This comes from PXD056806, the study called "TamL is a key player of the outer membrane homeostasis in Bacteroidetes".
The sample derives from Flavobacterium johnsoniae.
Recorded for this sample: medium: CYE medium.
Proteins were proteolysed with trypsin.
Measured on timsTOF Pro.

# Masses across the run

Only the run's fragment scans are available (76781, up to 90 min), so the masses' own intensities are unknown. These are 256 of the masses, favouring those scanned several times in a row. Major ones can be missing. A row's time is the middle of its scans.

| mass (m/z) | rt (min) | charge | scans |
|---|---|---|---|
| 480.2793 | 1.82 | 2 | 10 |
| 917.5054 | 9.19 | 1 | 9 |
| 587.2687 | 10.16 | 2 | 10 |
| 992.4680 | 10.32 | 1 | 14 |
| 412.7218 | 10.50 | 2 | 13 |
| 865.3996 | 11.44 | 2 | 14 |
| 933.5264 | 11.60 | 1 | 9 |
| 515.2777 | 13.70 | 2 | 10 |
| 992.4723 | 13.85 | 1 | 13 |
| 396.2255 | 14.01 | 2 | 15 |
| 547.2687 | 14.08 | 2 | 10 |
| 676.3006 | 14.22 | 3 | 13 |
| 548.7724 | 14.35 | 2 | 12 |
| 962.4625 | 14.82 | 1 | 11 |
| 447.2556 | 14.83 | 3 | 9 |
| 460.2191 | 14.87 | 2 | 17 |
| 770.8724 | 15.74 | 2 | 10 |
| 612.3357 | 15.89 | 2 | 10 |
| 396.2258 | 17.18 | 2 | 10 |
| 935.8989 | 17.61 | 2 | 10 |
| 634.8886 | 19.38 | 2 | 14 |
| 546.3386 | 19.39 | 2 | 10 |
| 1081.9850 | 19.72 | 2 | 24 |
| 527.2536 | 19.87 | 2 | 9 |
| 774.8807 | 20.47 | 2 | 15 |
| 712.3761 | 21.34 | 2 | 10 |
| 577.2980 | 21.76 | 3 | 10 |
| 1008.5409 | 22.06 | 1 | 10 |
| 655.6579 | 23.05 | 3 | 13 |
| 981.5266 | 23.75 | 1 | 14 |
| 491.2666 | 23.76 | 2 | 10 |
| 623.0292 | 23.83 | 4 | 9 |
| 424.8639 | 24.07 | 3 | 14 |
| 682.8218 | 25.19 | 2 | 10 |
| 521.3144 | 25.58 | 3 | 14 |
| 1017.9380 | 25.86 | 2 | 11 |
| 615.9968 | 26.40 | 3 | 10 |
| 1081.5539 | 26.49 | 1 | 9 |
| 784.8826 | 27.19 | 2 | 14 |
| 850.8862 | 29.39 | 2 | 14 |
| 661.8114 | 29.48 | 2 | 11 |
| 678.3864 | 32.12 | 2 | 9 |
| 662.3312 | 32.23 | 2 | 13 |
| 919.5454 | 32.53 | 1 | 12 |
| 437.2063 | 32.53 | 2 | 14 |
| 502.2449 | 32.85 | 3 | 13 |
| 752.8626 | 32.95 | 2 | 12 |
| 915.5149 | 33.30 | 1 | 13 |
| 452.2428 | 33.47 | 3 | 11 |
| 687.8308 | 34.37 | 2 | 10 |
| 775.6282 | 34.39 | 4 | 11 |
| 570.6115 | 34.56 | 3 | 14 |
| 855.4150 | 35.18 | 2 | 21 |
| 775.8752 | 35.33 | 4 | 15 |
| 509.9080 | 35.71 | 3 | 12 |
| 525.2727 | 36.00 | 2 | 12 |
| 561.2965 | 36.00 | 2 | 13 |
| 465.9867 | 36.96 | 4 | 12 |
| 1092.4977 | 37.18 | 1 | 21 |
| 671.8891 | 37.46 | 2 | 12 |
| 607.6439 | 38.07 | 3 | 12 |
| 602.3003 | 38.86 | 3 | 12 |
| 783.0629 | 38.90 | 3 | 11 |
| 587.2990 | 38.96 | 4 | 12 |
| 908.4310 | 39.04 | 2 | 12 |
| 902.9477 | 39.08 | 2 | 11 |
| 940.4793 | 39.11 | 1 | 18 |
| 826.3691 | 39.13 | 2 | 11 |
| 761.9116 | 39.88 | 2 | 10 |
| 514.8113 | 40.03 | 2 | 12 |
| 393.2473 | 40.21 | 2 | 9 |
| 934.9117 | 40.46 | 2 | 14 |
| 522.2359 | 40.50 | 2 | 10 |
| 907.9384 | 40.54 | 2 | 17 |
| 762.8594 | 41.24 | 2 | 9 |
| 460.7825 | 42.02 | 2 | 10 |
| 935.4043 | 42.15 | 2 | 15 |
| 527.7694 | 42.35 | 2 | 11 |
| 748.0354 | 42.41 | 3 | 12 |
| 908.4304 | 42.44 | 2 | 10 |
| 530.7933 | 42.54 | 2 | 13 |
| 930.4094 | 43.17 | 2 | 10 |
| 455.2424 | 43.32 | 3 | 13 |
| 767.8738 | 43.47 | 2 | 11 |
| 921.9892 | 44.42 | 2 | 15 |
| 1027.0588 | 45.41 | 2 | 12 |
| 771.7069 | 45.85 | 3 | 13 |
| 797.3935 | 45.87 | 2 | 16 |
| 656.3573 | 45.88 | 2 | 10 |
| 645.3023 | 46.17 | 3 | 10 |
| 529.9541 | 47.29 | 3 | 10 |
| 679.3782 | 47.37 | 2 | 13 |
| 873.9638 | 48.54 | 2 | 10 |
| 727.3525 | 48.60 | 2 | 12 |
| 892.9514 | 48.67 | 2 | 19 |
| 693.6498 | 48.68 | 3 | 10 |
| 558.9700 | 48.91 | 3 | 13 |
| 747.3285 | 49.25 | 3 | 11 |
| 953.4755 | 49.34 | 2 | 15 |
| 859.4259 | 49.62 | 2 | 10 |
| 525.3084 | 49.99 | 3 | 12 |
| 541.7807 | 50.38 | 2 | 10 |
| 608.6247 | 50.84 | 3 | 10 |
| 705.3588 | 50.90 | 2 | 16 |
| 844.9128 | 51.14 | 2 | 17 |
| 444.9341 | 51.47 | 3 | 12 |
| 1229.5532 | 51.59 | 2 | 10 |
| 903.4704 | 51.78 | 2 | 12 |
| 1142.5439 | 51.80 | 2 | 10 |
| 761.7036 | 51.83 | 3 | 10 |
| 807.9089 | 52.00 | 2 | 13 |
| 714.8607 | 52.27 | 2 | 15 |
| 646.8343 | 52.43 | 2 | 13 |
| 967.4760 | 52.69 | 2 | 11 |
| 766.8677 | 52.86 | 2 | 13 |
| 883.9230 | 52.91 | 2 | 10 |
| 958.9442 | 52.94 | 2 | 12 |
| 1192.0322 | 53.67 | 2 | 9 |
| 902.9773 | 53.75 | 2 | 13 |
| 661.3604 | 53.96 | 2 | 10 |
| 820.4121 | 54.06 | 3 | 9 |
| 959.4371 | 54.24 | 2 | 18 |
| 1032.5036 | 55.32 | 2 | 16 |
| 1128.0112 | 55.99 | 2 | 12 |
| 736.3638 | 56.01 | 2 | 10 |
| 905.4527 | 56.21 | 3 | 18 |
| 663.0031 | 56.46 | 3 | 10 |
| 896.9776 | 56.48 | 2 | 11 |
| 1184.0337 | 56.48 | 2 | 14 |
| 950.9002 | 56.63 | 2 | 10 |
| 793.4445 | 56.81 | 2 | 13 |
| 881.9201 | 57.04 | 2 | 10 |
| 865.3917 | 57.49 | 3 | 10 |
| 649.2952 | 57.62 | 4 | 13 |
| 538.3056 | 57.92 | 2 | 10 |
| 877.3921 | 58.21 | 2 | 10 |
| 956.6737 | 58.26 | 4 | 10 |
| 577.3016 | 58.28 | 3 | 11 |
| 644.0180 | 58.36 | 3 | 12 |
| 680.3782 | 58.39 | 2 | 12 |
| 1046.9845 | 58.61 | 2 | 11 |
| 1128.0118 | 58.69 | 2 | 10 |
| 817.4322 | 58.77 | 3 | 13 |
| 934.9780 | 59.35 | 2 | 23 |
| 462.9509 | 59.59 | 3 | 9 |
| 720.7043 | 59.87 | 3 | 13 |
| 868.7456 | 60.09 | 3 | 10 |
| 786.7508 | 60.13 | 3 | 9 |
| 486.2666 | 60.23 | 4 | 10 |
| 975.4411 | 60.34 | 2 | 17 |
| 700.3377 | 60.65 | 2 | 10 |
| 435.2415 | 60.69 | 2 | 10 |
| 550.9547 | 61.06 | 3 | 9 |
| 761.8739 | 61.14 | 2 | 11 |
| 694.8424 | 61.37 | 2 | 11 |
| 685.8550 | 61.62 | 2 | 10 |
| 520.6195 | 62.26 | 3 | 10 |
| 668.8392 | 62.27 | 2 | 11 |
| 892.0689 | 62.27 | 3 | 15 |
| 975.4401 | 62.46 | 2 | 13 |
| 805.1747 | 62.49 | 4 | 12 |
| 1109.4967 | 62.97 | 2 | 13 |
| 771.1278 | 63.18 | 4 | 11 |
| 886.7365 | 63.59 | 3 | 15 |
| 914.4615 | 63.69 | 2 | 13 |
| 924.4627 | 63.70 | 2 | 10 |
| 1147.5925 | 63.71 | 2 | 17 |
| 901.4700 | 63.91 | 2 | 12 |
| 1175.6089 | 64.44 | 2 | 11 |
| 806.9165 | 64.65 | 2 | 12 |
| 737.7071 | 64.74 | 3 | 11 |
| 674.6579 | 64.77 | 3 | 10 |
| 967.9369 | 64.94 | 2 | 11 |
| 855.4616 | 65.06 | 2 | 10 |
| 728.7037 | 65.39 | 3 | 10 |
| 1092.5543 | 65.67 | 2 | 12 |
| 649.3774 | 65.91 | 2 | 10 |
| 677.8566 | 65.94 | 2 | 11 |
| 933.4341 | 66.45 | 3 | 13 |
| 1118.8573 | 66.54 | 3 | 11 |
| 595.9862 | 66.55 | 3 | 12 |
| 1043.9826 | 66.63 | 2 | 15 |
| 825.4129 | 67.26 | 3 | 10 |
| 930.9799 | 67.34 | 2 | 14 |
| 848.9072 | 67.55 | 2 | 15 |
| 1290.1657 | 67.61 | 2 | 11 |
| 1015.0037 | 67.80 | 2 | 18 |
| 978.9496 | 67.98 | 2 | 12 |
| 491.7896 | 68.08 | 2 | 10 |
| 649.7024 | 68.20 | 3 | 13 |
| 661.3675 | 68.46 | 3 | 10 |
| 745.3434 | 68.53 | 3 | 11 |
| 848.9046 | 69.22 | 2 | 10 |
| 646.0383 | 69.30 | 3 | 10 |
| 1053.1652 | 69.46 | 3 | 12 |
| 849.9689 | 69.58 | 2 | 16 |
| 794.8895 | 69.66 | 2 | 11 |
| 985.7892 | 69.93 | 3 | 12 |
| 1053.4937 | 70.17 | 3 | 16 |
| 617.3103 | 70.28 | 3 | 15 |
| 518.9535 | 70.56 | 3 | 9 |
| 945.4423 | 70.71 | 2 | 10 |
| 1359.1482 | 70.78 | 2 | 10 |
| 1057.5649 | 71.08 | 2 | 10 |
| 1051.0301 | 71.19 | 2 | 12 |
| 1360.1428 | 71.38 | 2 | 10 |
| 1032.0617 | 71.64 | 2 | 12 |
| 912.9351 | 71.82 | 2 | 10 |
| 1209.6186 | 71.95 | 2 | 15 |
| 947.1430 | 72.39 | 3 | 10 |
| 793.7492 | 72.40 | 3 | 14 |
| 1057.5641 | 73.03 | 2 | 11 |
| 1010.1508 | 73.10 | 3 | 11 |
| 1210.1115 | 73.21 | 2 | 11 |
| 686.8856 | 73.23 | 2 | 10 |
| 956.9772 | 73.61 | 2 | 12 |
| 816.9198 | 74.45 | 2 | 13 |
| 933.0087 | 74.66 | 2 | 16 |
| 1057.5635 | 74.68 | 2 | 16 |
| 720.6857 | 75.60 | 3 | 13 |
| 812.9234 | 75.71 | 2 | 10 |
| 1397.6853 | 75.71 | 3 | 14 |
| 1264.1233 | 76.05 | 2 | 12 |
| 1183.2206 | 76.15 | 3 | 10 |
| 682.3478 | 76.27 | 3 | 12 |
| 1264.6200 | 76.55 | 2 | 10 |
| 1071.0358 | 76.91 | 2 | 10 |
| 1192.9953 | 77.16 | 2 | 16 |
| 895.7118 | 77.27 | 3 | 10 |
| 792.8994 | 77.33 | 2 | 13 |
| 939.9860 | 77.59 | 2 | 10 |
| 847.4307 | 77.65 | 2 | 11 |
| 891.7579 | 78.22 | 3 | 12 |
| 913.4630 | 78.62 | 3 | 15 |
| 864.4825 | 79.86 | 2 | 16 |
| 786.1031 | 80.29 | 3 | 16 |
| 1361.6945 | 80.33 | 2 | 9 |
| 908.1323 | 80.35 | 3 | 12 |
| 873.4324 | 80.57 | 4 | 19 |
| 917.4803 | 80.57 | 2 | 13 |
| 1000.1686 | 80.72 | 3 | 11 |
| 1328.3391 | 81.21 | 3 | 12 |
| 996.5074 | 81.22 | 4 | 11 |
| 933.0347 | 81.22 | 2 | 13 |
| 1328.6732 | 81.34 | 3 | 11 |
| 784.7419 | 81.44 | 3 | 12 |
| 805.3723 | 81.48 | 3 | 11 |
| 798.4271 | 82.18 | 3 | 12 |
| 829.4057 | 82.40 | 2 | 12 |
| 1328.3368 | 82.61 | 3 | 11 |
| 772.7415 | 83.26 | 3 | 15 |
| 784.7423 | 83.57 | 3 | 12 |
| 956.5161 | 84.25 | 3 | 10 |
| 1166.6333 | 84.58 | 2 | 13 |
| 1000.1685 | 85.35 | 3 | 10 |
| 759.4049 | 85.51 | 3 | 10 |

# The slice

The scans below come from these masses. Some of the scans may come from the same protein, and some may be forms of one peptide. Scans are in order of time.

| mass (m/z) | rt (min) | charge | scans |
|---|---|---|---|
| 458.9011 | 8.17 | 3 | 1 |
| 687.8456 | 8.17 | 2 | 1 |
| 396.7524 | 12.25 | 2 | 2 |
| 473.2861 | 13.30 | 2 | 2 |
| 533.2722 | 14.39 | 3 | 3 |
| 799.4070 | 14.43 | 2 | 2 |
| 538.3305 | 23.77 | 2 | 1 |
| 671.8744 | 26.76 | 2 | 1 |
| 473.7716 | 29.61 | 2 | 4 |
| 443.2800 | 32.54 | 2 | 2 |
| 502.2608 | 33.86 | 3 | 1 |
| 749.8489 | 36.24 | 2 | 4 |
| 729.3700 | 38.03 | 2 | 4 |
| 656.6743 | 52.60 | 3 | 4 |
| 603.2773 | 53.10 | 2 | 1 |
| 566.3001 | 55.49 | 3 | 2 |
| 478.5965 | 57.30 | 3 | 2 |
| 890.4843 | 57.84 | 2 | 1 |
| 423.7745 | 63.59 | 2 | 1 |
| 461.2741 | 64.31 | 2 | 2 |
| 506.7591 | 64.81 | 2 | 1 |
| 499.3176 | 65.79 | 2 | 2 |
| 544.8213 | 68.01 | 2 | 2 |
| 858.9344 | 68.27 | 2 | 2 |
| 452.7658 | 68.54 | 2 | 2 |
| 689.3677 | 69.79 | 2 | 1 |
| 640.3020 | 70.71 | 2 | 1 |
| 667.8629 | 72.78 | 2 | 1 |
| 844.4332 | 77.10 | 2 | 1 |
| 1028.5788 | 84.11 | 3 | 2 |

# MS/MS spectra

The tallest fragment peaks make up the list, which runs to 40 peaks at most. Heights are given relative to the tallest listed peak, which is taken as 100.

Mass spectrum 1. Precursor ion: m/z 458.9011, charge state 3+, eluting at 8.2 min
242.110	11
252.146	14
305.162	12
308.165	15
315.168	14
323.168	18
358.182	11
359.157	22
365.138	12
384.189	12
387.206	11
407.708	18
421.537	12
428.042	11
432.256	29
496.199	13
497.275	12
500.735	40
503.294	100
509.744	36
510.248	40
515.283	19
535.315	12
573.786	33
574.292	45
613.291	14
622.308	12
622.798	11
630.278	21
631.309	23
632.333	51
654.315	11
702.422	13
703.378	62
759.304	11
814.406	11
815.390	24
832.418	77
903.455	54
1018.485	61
What each peak is:
ion	m/z
y3 +KER	432.256
y4 +A	503.294
y4++	252.146
y5 +E	632.333
y6 +A	703.378
y7 +E	832.418
y8 +A	903.455
y9 +D	1018.485
y9++	509.744
y10++ +K	573.786
y11++ +D	631.309
y7-H2O	814.406
y7-NH3	815.390
y7-H2O++	407.708
y9-H2O++	500.735
y11-H2O++	622.308
y11-NH3++	622.798
b6-H2O	654.315
internal KDA	315.168
internal DKD	359.157
y9++ M+1	510.248
y10++ M+1	574.292
Plausible peptides:
1. LDKDAEAEAKER [confident, 99%]

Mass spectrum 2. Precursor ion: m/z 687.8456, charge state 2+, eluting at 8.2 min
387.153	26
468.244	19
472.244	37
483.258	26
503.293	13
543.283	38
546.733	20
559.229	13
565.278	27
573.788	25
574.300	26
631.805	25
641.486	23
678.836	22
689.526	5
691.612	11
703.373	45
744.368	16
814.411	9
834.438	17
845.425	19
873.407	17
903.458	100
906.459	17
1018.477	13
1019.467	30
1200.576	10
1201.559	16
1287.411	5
Same neutral mass as scan 1, at another charge and at about the same time. Shared peaks include that scan's y4, y6, y8, y9 and y10++.
What each peak is:
ion	m/z
y4	503.293
y6 +AE	703.373
y8 +AE	903.458
y9 +D	1018.477
y10++ +K	573.788
b4	472.244
b5 +A	543.283
b11	1200.576
y7-H2O	814.411
y10-NH3++	565.278
prec-H2O++	678.836
internal DAEA	387.153
Plausible peptides:
1. LDKDAEAEAKER [confident, 99%]

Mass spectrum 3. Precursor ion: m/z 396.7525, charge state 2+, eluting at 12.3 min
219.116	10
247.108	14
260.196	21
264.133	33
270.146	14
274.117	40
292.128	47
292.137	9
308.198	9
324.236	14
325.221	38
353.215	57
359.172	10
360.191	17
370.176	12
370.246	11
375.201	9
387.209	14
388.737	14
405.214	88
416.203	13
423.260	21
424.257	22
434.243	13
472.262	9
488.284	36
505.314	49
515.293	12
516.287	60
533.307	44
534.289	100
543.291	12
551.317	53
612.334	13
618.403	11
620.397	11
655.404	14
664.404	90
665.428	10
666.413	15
What each peak is: none
Plausible peptides: unassigned

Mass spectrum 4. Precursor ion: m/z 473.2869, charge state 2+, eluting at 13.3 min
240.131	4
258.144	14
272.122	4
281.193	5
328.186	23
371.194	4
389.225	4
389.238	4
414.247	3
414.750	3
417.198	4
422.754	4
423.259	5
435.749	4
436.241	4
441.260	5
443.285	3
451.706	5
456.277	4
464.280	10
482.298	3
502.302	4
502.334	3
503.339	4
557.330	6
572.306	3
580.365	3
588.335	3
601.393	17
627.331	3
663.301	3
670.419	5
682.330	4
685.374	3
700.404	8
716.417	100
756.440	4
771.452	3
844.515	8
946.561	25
What each peak is:
ion	m/z
y3 +IEK	389.238
y5 +VI	601.393
y6 +D	716.417
y7 +K	844.515
y7++	422.754
b5	557.330
b6 +I	670.419
y2-H2O	258.144
y7-NH3++	414.247
prec-H2O++	464.280
internal DVI	328.186
y7-NH3++ M+1	414.750
Plausible peptides:
1. TKDVIIEK [confident, 99%]

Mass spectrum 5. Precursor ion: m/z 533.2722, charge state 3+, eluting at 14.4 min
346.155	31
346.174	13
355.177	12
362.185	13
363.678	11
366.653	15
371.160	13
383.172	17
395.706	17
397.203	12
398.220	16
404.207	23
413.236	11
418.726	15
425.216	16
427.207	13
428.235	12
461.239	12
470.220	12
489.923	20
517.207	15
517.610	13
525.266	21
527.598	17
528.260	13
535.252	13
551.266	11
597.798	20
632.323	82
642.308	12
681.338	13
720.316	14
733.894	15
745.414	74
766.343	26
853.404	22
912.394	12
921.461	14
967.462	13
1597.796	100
What each peak is:
ion	m/z
y4	404.207
y6 +VE	632.323
y7 +I	745.414
y13++	733.894
b3 +MHK	397.203
b4 +Q	525.266
b7 +EAQ	853.404
b7++	427.207
b10++ +IVE	597.798
y8-H2O++	428.235
prec-NH3+++	527.598
Plausible peptides:
1. MHKQEAQIVEEAGK [probable, 90%]

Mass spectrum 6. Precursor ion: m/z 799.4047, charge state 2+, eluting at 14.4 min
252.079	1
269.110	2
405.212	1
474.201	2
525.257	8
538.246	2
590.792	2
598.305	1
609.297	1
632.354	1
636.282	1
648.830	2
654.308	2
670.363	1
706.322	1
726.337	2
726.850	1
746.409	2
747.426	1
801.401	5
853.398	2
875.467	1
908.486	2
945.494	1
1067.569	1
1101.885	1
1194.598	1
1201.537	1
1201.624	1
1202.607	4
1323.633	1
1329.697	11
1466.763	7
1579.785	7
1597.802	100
What each peak is:
ion	m/z
y11	1201.624
y12 +K	1329.697
y13 +H	1466.763
b2 +MH	269.110
b4 +KQ	525.257
b5 +E	654.308
b7 +AQ	853.398
b10 +IVE	1194.598
b11 +E	1323.633
b13++ +AG	726.337
b5-H2O	636.282
prec	1597.802
Plausible peptides:
1. MHKQEAQIVEEAGK [confident, 99%]

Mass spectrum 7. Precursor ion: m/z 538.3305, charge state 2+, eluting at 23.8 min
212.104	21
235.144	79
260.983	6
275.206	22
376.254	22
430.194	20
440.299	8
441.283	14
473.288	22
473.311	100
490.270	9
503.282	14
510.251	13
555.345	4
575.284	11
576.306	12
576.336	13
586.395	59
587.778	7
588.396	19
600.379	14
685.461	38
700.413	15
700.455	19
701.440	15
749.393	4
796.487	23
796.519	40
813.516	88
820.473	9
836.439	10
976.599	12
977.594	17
What each peak is:
ion	m/z
y2 +KK	275.206
y3 +T	376.254
y4 +P	473.311
y5 +L	586.395
y6 +V	685.461
y7 +Q	813.516
y8 +Y	976.599
b4	490.270
b6 +LP	700.413
y7-NH3	796.487
a2	235.144
Plausible peptides:
1. VYQVLPTKK [confident, 99%]

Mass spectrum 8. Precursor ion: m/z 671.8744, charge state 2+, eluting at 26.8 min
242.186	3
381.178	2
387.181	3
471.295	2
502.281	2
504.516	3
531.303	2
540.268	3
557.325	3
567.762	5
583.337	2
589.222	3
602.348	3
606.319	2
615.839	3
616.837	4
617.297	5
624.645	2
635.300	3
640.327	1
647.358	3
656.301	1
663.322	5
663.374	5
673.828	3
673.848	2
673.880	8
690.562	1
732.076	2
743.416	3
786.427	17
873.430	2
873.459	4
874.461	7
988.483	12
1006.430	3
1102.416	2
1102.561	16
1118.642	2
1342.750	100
What each peak is:
ion	m/z
y4	502.281
y8	786.427
y9 +S	873.459
y10 +D	988.483
b2 +LK	242.186
b5 +LDS	557.325
y12-H2O++	606.319
prec-NH3++	663.374
prec	1342.750
Plausible peptides:
1. LKLDSGGAVVNNR [probable, 90%]

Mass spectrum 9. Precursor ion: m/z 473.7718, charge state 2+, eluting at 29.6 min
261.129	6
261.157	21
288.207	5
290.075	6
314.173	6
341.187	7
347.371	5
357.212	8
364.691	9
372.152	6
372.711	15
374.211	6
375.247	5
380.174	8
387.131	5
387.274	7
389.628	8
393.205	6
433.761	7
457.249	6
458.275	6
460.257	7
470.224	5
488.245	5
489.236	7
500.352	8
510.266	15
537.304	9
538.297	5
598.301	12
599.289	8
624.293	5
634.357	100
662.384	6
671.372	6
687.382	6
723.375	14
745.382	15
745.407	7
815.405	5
What each peak is:
ion	m/z
y2 +NK	261.157
y4 +YL	537.304
y5 +P	634.357
y3-NH3	357.212
y6-NH3	745.382
Plausible peptides:
1. ALQPYLNK [probable, 90%]

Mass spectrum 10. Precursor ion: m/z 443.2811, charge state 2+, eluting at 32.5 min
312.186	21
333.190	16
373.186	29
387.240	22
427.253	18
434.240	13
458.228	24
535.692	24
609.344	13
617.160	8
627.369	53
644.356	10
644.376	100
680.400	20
What each peak is:
ion	m/z
y2 +WK	333.190
y3 +T	434.240
y5 +PI	644.376
Plausible peptides:
1. LKPITWK [probable, 95%]

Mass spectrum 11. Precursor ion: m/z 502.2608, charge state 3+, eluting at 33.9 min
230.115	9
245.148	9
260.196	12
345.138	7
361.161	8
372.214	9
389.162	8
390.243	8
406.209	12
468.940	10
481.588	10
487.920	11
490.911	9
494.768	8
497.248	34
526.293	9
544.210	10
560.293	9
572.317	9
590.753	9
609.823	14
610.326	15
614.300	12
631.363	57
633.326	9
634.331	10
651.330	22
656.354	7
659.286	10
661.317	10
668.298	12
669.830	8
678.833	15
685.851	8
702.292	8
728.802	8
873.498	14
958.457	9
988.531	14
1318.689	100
What each peak is:
ion	m/z
y2 +LK	260.196
y5 +EIE	631.363
y7 +NK	873.498
y8 +D	988.531
y8++	494.768
y11 +TTQ	1318.689
y3-NH3	372.214
y11-NH3++	651.330
internal TQD	345.138
Plausible peptides:
1. WTTQDNKEIELK [probable, 90%]

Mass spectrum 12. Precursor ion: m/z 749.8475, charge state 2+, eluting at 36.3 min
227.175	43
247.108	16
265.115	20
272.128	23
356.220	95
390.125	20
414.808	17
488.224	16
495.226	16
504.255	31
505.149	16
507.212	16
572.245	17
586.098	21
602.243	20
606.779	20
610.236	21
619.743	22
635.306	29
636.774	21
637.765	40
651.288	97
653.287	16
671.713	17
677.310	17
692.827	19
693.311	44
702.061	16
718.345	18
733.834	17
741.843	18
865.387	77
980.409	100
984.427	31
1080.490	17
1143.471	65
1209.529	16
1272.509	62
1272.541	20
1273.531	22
What each peak is:
ion	m/z
y4	504.255
y5 +M(+15.99)	651.288
y7 +DV	865.387
y8 +D	980.409
y9 +Y	1143.471
y9++	572.245
y10 +E	1272.509
y10++	636.774
y11++ +L	693.311
b2 +LL	227.175
b3 +E	356.220
Plausible peptides:
1. LLEYDDVM(+15.99)NSQR [confident, 99%]

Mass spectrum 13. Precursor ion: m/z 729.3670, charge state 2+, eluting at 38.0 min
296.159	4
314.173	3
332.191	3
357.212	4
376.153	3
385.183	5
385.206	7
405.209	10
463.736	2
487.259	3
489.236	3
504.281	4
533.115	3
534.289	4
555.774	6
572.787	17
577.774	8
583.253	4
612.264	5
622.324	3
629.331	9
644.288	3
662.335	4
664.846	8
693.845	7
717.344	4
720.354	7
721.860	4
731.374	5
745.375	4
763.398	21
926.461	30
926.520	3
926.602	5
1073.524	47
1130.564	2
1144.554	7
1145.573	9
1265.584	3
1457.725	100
What each peak is:
ion	m/z
y3 +TER	405.209
y5 +EK	662.335
y6 +T	763.398
y7 +Y	926.461
y7++	463.736
y8 +F	1073.524
y9 +A	1144.554
y9++	572.787
y10++ +L	629.331
y11++ +A	664.846
b3 +EAL	314.173
b4 +A	385.206
y6-H2O	745.375
b3-H2O	296.159
b11-H2O	1265.584
a4	357.212
prec-H2O++	720.354
prec	1457.725
Plausible peptides:
1. EALAFYTEKTER [confident, 99%]

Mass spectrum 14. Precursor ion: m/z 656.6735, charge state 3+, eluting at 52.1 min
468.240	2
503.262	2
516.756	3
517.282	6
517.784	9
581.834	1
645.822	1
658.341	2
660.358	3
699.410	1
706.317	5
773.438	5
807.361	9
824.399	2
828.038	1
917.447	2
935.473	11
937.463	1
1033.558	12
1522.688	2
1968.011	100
What each peak is:
ion	m/z
y6	660.358
y7 +I	773.438
y9 +PY	1033.558
y9++	517.282
b6	706.317
b7 +T	807.361
b8 +K	935.473
b8++	468.240
b9++ +P	516.756
b8-H2O	917.447
b11-H2O++	645.822
prec	1968.011
Plausible peptides:
1. DREFSATKPYIVIDGEK [probable, 90%]

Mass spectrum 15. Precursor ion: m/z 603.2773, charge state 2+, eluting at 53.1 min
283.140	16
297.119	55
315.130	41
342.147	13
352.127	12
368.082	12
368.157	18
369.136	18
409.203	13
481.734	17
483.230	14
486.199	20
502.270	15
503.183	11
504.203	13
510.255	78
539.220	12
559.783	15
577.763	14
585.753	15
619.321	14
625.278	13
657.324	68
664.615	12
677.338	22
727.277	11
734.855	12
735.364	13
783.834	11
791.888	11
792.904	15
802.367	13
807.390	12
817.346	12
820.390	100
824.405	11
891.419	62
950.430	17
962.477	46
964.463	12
What each peak is:
ion	m/z
y3 +FDK	409.203
y4 +T	510.255
y5 +F	657.324
y6 +Y	820.390
y7 +A	891.419
y8 +A	962.477
y8++	481.734
b3 +ENA	315.130
y6-H2O	802.367
b3-H2O	297.119
b4-H2O	368.157
b4-NH3	369.136
Plausible peptides:
1. ENAAYFTFDK [confident, 99%]

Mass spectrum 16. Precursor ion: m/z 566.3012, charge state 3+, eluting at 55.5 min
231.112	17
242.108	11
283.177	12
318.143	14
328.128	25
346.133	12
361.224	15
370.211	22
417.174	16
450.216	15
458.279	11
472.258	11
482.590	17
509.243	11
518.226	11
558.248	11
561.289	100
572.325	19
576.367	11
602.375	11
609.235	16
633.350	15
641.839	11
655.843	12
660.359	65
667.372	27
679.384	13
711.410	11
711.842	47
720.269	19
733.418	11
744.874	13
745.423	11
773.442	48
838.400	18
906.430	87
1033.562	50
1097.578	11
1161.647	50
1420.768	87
Relative to scan 14, this peptide measures about 271.12 Da lighter. Shared peaks include that scan's y6, y7 and y9.
What each peak is:
ion	m/z
y5	561.289
y6 +V	660.359
y7 +I	773.442
y9 +PY	1033.562
y10 +K	1161.647
y12++ +AT	667.372
y13 +S	1420.768
y10-H2O++	572.325
b4-H2O	417.174
b5-H2O	518.226
b8-H2O	906.430
Plausible peptides:
1. EFSATKPYIVIDGEK [confident, 99%]

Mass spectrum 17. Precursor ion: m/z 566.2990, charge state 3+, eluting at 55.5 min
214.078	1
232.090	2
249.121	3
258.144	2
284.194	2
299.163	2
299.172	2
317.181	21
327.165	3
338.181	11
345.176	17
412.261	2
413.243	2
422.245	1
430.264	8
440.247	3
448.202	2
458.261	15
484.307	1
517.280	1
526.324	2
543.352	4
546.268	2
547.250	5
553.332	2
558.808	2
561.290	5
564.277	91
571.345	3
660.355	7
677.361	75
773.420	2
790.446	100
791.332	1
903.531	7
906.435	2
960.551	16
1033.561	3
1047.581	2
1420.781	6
Same precursor as scan 16 and at about the same time. Shared peaks include scan 16's y5, y6, y9 and y13.
What each peak is:
ion	m/z
y4	448.202
y5 +I	561.290
y6 +V	660.355
y9 +PYI	1033.561
y9++	517.280
y13	1420.781
y2-H2O	258.144
b8-H2O	906.435
a2	249.121
Plausible peptides:
1. EFSATKPYIVIDGEK [probable, 90%]

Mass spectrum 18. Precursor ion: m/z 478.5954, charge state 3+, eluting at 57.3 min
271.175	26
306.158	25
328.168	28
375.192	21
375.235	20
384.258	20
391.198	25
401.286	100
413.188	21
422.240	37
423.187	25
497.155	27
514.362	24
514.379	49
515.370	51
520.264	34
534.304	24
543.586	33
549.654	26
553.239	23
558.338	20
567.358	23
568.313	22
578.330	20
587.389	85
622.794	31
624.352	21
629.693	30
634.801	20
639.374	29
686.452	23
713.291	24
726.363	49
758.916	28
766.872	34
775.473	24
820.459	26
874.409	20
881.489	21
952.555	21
What each peak is:
ion	m/z
y3 +LLR	401.286
y4 +L	514.379
y7 +GGF	775.473
y11++	624.352
y2-NH3	271.175
y3-NH3	384.258
y10-H2O++	558.338
Plausible peptides:
1. EGNTKEGGFLLLR [probable, 90%]

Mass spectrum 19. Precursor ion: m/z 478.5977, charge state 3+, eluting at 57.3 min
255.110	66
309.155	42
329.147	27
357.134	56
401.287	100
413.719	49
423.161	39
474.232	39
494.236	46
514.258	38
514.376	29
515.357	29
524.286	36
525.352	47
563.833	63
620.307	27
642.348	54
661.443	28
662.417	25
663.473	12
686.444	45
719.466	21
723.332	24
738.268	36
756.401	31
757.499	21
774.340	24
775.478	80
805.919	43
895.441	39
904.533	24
Same precursor as scan 18 and at about the same time. The peaks in common include scan 18's y3, y4 and y7.
What each peak is:
ion	m/z
y3 +LLR	401.287
y4 +L	514.376
y5 +F	661.443
y7 +GG	775.478
y8 +E	904.533
Plausible peptides:
1. EGNTKEGGFLLLR [probable, 90%]

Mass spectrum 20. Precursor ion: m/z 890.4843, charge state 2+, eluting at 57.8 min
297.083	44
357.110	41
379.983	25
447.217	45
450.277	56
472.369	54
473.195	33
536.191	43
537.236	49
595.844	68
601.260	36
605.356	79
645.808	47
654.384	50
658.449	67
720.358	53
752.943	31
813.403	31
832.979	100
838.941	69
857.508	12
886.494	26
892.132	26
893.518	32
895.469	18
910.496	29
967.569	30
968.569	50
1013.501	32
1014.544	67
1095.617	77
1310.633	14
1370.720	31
What each peak is:
ion	m/z
y6	658.449
y9 +HGD	967.569
y10 +Q	1095.617
y12++ +VL	654.384
y16++	832.979
b5	473.195
b8 +VLQ	813.403
y11-H2O++	595.844
b4-NH3	357.110
b13-H2O++	645.808
Plausible peptides:
1. DSNGVVLQHGDSVVLIK [probable, 90%]

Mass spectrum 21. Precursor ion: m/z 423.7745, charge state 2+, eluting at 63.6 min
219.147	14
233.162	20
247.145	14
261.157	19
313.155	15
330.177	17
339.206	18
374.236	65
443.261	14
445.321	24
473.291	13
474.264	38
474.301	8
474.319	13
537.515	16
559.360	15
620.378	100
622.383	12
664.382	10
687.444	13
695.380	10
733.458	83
What each peak is:
ion	m/z
y2 +NK	261.157
y5 +FVL	620.378
y6 +L	733.458
b3 +ILF	374.236
internal FV	247.145
Plausible peptides:
1. ILFVLNK [likely, 80%]

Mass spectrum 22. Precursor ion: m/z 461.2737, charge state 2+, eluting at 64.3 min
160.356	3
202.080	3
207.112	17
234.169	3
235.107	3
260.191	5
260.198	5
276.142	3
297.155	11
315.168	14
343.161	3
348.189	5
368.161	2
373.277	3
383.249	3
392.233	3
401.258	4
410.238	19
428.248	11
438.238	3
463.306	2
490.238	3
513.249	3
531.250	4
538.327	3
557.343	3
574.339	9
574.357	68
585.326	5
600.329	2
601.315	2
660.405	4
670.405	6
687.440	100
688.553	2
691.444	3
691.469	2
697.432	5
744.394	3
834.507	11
What each peak is:
ion	m/z
y2 +IK	260.198
y3 +I	373.277
y5 +NS	574.357
y6 +I	687.440
y7 +F	834.507
b2 +SF	235.107
b3 +I	348.189
y6-NH3	670.405
b5-H2O	531.250
a2	207.112
internal NS	202.080
internal INS-H2O	297.155
internal INS	315.168
internal INSI	428.248
Plausible peptides:
1. SFINSIIK [confident, 98%]

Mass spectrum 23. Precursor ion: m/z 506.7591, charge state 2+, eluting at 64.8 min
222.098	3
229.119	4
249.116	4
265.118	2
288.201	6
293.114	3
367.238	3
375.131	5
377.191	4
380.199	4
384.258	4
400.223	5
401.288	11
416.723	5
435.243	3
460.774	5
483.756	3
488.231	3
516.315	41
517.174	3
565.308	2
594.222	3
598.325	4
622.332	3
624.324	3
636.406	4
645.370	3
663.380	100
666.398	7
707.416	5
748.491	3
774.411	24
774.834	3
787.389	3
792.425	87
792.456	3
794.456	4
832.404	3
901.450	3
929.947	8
What each peak is:
ion	m/z
y2 +IR	288.201
y3 +L	401.288
y4 +D	516.315
y5 +F	663.380
y6 +E	792.425
y3-NH3	384.258
y5-H2O	645.370
y6-H2O	774.411
b5-H2O	594.222
internal DL	229.119
internal YE-CO	265.118
internal YE	293.114
Plausible peptides:
1. GYEFDLIR [confident, 99%]

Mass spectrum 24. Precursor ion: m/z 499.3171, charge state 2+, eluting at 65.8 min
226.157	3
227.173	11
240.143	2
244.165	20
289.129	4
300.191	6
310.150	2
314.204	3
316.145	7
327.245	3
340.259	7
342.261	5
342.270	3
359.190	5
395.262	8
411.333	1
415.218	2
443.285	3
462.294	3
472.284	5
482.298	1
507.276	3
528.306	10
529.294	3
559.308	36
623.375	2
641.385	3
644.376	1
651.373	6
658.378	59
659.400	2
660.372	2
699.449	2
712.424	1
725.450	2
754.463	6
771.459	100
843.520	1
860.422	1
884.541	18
What each peak is:
ion	m/z
y2 +PK	244.165
y3 +D	359.190
y4 +I	472.284
y5 +S	559.308
y6 +V	658.378
y7 +L	771.459
y8 +I	884.541
b2 +LI	227.173
b3 +L	340.259
b7	754.463
internal LVS	300.191
internal VSID	415.218
Plausible peptides:
1. LILVSIDPK [confident, 99%]

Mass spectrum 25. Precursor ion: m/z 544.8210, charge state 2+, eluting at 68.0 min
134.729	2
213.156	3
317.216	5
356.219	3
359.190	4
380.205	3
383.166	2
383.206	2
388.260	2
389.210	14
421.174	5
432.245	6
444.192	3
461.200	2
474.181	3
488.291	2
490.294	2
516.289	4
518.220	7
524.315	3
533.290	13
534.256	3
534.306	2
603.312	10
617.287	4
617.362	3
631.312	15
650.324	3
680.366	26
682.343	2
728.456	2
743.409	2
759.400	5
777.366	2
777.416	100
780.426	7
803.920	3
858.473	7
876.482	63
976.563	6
What each peak is:
ion	m/z
y3 +GIK	317.216
y4 +D	432.245
y5 +T	533.290
y6 +F	680.366
y7 +P	777.416
y7++	389.210
y8 +V	876.482
b2 +IV	213.156
y7-H2O	759.400
y7-H2O++	380.205
y8-H2O	858.473
internal FTDG	421.174
internal PFTD	461.200
internal PFTDG	518.220
internal PFTDGI	631.312
Plausible peptides:
1. IVVPFTDGIK [confident, 99%]

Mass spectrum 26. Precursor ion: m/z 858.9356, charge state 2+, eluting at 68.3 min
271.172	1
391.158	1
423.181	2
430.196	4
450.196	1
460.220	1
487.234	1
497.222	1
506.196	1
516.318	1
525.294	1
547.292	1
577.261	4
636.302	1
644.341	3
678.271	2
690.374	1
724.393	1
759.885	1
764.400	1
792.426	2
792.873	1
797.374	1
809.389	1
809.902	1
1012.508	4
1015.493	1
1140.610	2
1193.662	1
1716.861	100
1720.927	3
What each peak is:
ion	m/z
y4	516.318
y6 +EF	792.426
y8 +GY	1012.508
y9 +K	1140.610
y10++ +F	644.341
y13++ +TND	809.389
b4	430.196
b5 +F	577.261
y2-NH3	271.172
prec	1716.861
Plausible peptides:
1. VTNDFKGYEFDLIR [probable, 90%]

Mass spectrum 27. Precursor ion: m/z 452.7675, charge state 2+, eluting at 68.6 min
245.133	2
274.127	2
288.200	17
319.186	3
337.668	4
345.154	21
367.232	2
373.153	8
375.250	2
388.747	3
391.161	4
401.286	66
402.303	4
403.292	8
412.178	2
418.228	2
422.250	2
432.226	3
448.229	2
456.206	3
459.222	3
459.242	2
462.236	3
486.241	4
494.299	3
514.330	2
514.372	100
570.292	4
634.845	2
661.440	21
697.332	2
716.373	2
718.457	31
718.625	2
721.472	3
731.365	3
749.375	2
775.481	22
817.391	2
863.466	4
Against scan 18, this peptide measures about 529.24 Da lighter. Recurring here: that scan's y3, y4 and y7.
What each peak is:
ion	m/z
y2 +LR	288.200
y3 +L	401.286
y4 +L	514.372
y5 +F	661.440
y6 +G	718.457
y7 +G	775.481
b4	391.161
b4-H2O	373.153
b5-H2O	486.241
Plausible peptides:
1. EGGFLLLR [confident, 99%]

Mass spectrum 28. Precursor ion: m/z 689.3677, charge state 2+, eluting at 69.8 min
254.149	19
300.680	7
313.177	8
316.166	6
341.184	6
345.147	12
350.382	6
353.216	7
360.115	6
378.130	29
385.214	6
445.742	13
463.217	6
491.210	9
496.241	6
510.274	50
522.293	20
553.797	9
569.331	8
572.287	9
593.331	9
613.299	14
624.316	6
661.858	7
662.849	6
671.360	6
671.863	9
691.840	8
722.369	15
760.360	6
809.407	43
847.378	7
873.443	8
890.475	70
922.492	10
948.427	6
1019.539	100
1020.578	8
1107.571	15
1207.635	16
What each peak is:
ion	m/z
y4	522.293
y5 +A	593.331
y6 +E	722.369
y7 +S	809.407
y8 +I	922.492
y9 +P	1019.539
y9++	510.274
y10++ +S	553.797
y11 +T	1207.635
b6	569.331
b3-H2O	254.149
b4-H2O	341.184
Plausible peptides:
1. GITSPISEADFIK [confident, 99%]

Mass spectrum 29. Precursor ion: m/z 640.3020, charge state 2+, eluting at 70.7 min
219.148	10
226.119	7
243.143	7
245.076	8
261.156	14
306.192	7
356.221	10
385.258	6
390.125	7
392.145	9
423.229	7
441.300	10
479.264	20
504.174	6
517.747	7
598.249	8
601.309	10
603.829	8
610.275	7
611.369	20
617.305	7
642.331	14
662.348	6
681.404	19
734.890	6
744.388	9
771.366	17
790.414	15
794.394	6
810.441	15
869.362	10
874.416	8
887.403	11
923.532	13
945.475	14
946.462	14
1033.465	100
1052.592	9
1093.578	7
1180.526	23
What each peak is:
ion	m/z
y2 +NK	261.156
y4 +FA	479.264
y5 +Y	642.331
y6 +E	771.366
y8 +FD	1033.465
y9 +F	1180.526
y2-H2O	243.143
y7-NH3	869.362
a2	219.148
internal DE	245.076
internal FDE	392.145
Plausible peptides:
1. VFFDEYFANK [confident, 99%]
Probable second peptide in the scan: ILELEAPQLPR, charge 2, m/z 639.87; its peaks: b3 356.221, y3 385.258, y6 681.404, y8 923.532

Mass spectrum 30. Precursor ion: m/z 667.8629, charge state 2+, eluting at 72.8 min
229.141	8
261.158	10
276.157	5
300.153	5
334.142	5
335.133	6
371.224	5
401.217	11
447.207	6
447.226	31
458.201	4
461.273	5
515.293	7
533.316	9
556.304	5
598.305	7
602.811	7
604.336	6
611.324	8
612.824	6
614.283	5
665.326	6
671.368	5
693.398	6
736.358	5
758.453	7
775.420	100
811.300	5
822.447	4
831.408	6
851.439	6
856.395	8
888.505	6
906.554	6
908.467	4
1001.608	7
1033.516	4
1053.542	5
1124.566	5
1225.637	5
What each peak is:
ion	m/z
y7	775.420
y8 +L	888.505
b3 +ADF	334.142
b4 +L	447.226
Plausible peptides:
1. ADFLLPTSLETK [probable, 90%]

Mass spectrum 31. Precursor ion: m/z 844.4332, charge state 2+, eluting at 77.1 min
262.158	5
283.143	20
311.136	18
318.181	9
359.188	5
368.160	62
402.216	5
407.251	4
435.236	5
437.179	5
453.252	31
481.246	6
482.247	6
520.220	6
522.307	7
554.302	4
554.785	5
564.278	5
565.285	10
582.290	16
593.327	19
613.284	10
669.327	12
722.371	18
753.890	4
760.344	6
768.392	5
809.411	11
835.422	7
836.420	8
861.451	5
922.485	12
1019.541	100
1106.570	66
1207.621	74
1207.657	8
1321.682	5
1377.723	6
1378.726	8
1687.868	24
Compared with scan 28, this peptide measures about 310.13 Da heavier. The peaks in common include that scan's y5, y6, y7, y8, y9 and y11.
What each peak is:
ion	m/z
y5	593.327
y6 +E	722.371
y7 +S	809.411
y8 +I	922.485
y9 +P	1019.541
y10 +S	1106.570
y11 +T	1207.621
y13 +GI	1377.723
b2 +YF	311.136
b3 +G	368.160
b4 +I	481.246
b5 +T	582.290
b6 +S	669.327
y14-H2O++	753.890
b5-H2O	564.278
b8-H2O	861.451
a2	283.143
a4	453.252
prec-H2O++	835.422
internal FGI	318.181
internal PISEAD	613.284
y13 M+1	1378.726
Plausible peptides:
1. YFGITSPISEADFIK [confident, 99%]

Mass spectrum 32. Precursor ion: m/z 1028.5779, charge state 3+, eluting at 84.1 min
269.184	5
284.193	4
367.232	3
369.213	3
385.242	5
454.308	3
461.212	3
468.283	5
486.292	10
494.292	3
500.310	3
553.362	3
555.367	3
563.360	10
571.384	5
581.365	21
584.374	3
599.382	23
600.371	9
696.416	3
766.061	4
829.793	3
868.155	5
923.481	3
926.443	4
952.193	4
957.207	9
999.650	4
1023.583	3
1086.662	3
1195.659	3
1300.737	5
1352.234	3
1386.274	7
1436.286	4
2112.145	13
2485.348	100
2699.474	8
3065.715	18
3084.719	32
What each peak is:
ion	m/z
y4	494.292
y8	923.481
y20	2112.145
y23 +PLY	2485.348
y25 +TL	2699.474
b4	385.242
b5 +T	486.292
b6 +L	599.382
b4-H2O	367.232
b5-H2O	468.283
b6-H2O	581.365
a6	571.384
Plausible peptides:
1. TLVATLPLYLNALTGNGVHLVTVNDYLAK [probable, 90%]

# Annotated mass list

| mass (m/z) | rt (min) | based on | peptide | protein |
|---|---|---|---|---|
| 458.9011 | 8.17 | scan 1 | LDKDAEAEAKER | secA |
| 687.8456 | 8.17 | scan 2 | LDKDAEAEAKER | secA |
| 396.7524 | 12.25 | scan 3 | no label | - |
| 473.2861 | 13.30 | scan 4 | TKDVIIEK | Hypothetical lipoprotein (A5FMA3) |
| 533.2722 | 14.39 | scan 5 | MHKQEAQIVEEAGK | secA |
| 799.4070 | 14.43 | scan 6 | MHKQEAQIVEEAGK | secA |
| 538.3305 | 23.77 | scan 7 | VYQVLPTKK | Phosphonoacetate hydrolase (A0A1M5M421) |
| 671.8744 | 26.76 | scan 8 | LKLDSGGAVVNNR | Uncharacterized protein (A5FN39) |
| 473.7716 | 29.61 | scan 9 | ALQPYLNK | secA |
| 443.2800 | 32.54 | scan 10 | LKPITWK | Hypothetical lipoprotein (A5FMA3) |
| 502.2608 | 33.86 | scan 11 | WTTQDNKEIELK | Electron transport protein SCO1/SenC (A5FH72) |
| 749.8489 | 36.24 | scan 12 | LLEYDDVM(+15.99)NSQR | secA |
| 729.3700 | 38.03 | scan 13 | EALAFYTEKTER | secA |
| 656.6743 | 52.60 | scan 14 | DREFSATKPYIVIDGEK | secA |
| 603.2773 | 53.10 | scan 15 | ENAAYFTFDK | Hypothetical lipoprotein (A5FMA3) |
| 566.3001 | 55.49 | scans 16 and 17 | EFSATKPYIVIDGEK | secA |
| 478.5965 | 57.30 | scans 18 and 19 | EGNTKEGGFLLLR | secA |
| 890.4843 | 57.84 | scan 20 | DSNGVVLQHGDSVVLIK | Phosphonoacetate hydrolase (A0A1M5M421) |
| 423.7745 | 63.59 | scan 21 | ILFVLNK (uncertain) | Uncharacterized protein (A5FN39), if the peptide is right |
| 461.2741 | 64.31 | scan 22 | SFINSIIK | secA |
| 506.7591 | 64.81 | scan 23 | GYEFDLIR | secA |
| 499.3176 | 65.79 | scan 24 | LILVSIDPK | Electron transport protein SCO1/SenC (A5FH72) |
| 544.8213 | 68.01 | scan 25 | IVVPFTDGIK | secA |
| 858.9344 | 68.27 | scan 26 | VTNDFKGYEFDLIR | secA |
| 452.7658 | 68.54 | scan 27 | EGGFLLLR | secA |
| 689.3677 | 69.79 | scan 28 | GITSPISEADFIK | secA |
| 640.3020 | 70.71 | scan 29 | VFFDEYFANK | ASCH domain-containing protein (A5FDQ4) |
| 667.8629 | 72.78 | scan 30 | ADFLLPTSLETK | Uncharacterized protein (A5FN39) |
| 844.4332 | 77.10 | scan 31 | YFGITSPISEADFIK | secA |
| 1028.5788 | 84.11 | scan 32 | TLVATLPLYLNALTGNGVHLVTVNDYLAK | secA |

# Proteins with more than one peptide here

- Scans 1, 2, 5, 6, 9, 12, 13, 14, 16, 17, 18, 19, 22, 23, 25, 26, 27, 28, 31 and 32: 16 peptides of Protein translocase subunit SecA (secA, A5F9W6). These scans cover residues 2-9, 22-29, 137-153, 199-227, 359-371, 464-475, 663-676, 796-807, 844-872, 885-896 and 919-928 of its 1114 residues.
- Scans 4, 10 and 15: 3 peptides of Hypothetical lipoprotein (Fjoh_0625, A5FMA3). These scans cover residues 97-106, 200-206 and 268-275 of its 343 residues.
- Scans 7 and 20: 2 peptides of Phosphonoacetate hydrolase (SAMN05444388_10425, A0A1M5M421). These scans cover residues 26-34 and 127-143 of its 192 residues.
- Scans 8 and 30: 2 peptides of Uncharacterized protein (Fjoh_0344, A5FN39). These scans cover residues 10-22 and 169-180 of its 370 residues. Scan 21 may belong here too.
- Scans 11 and 24: 2 peptides of Electron transport protein SCO1/SenC (Fjoh_2416, A5FH72). These scans cover residues 46-57 and 101-109 of its 199 residues.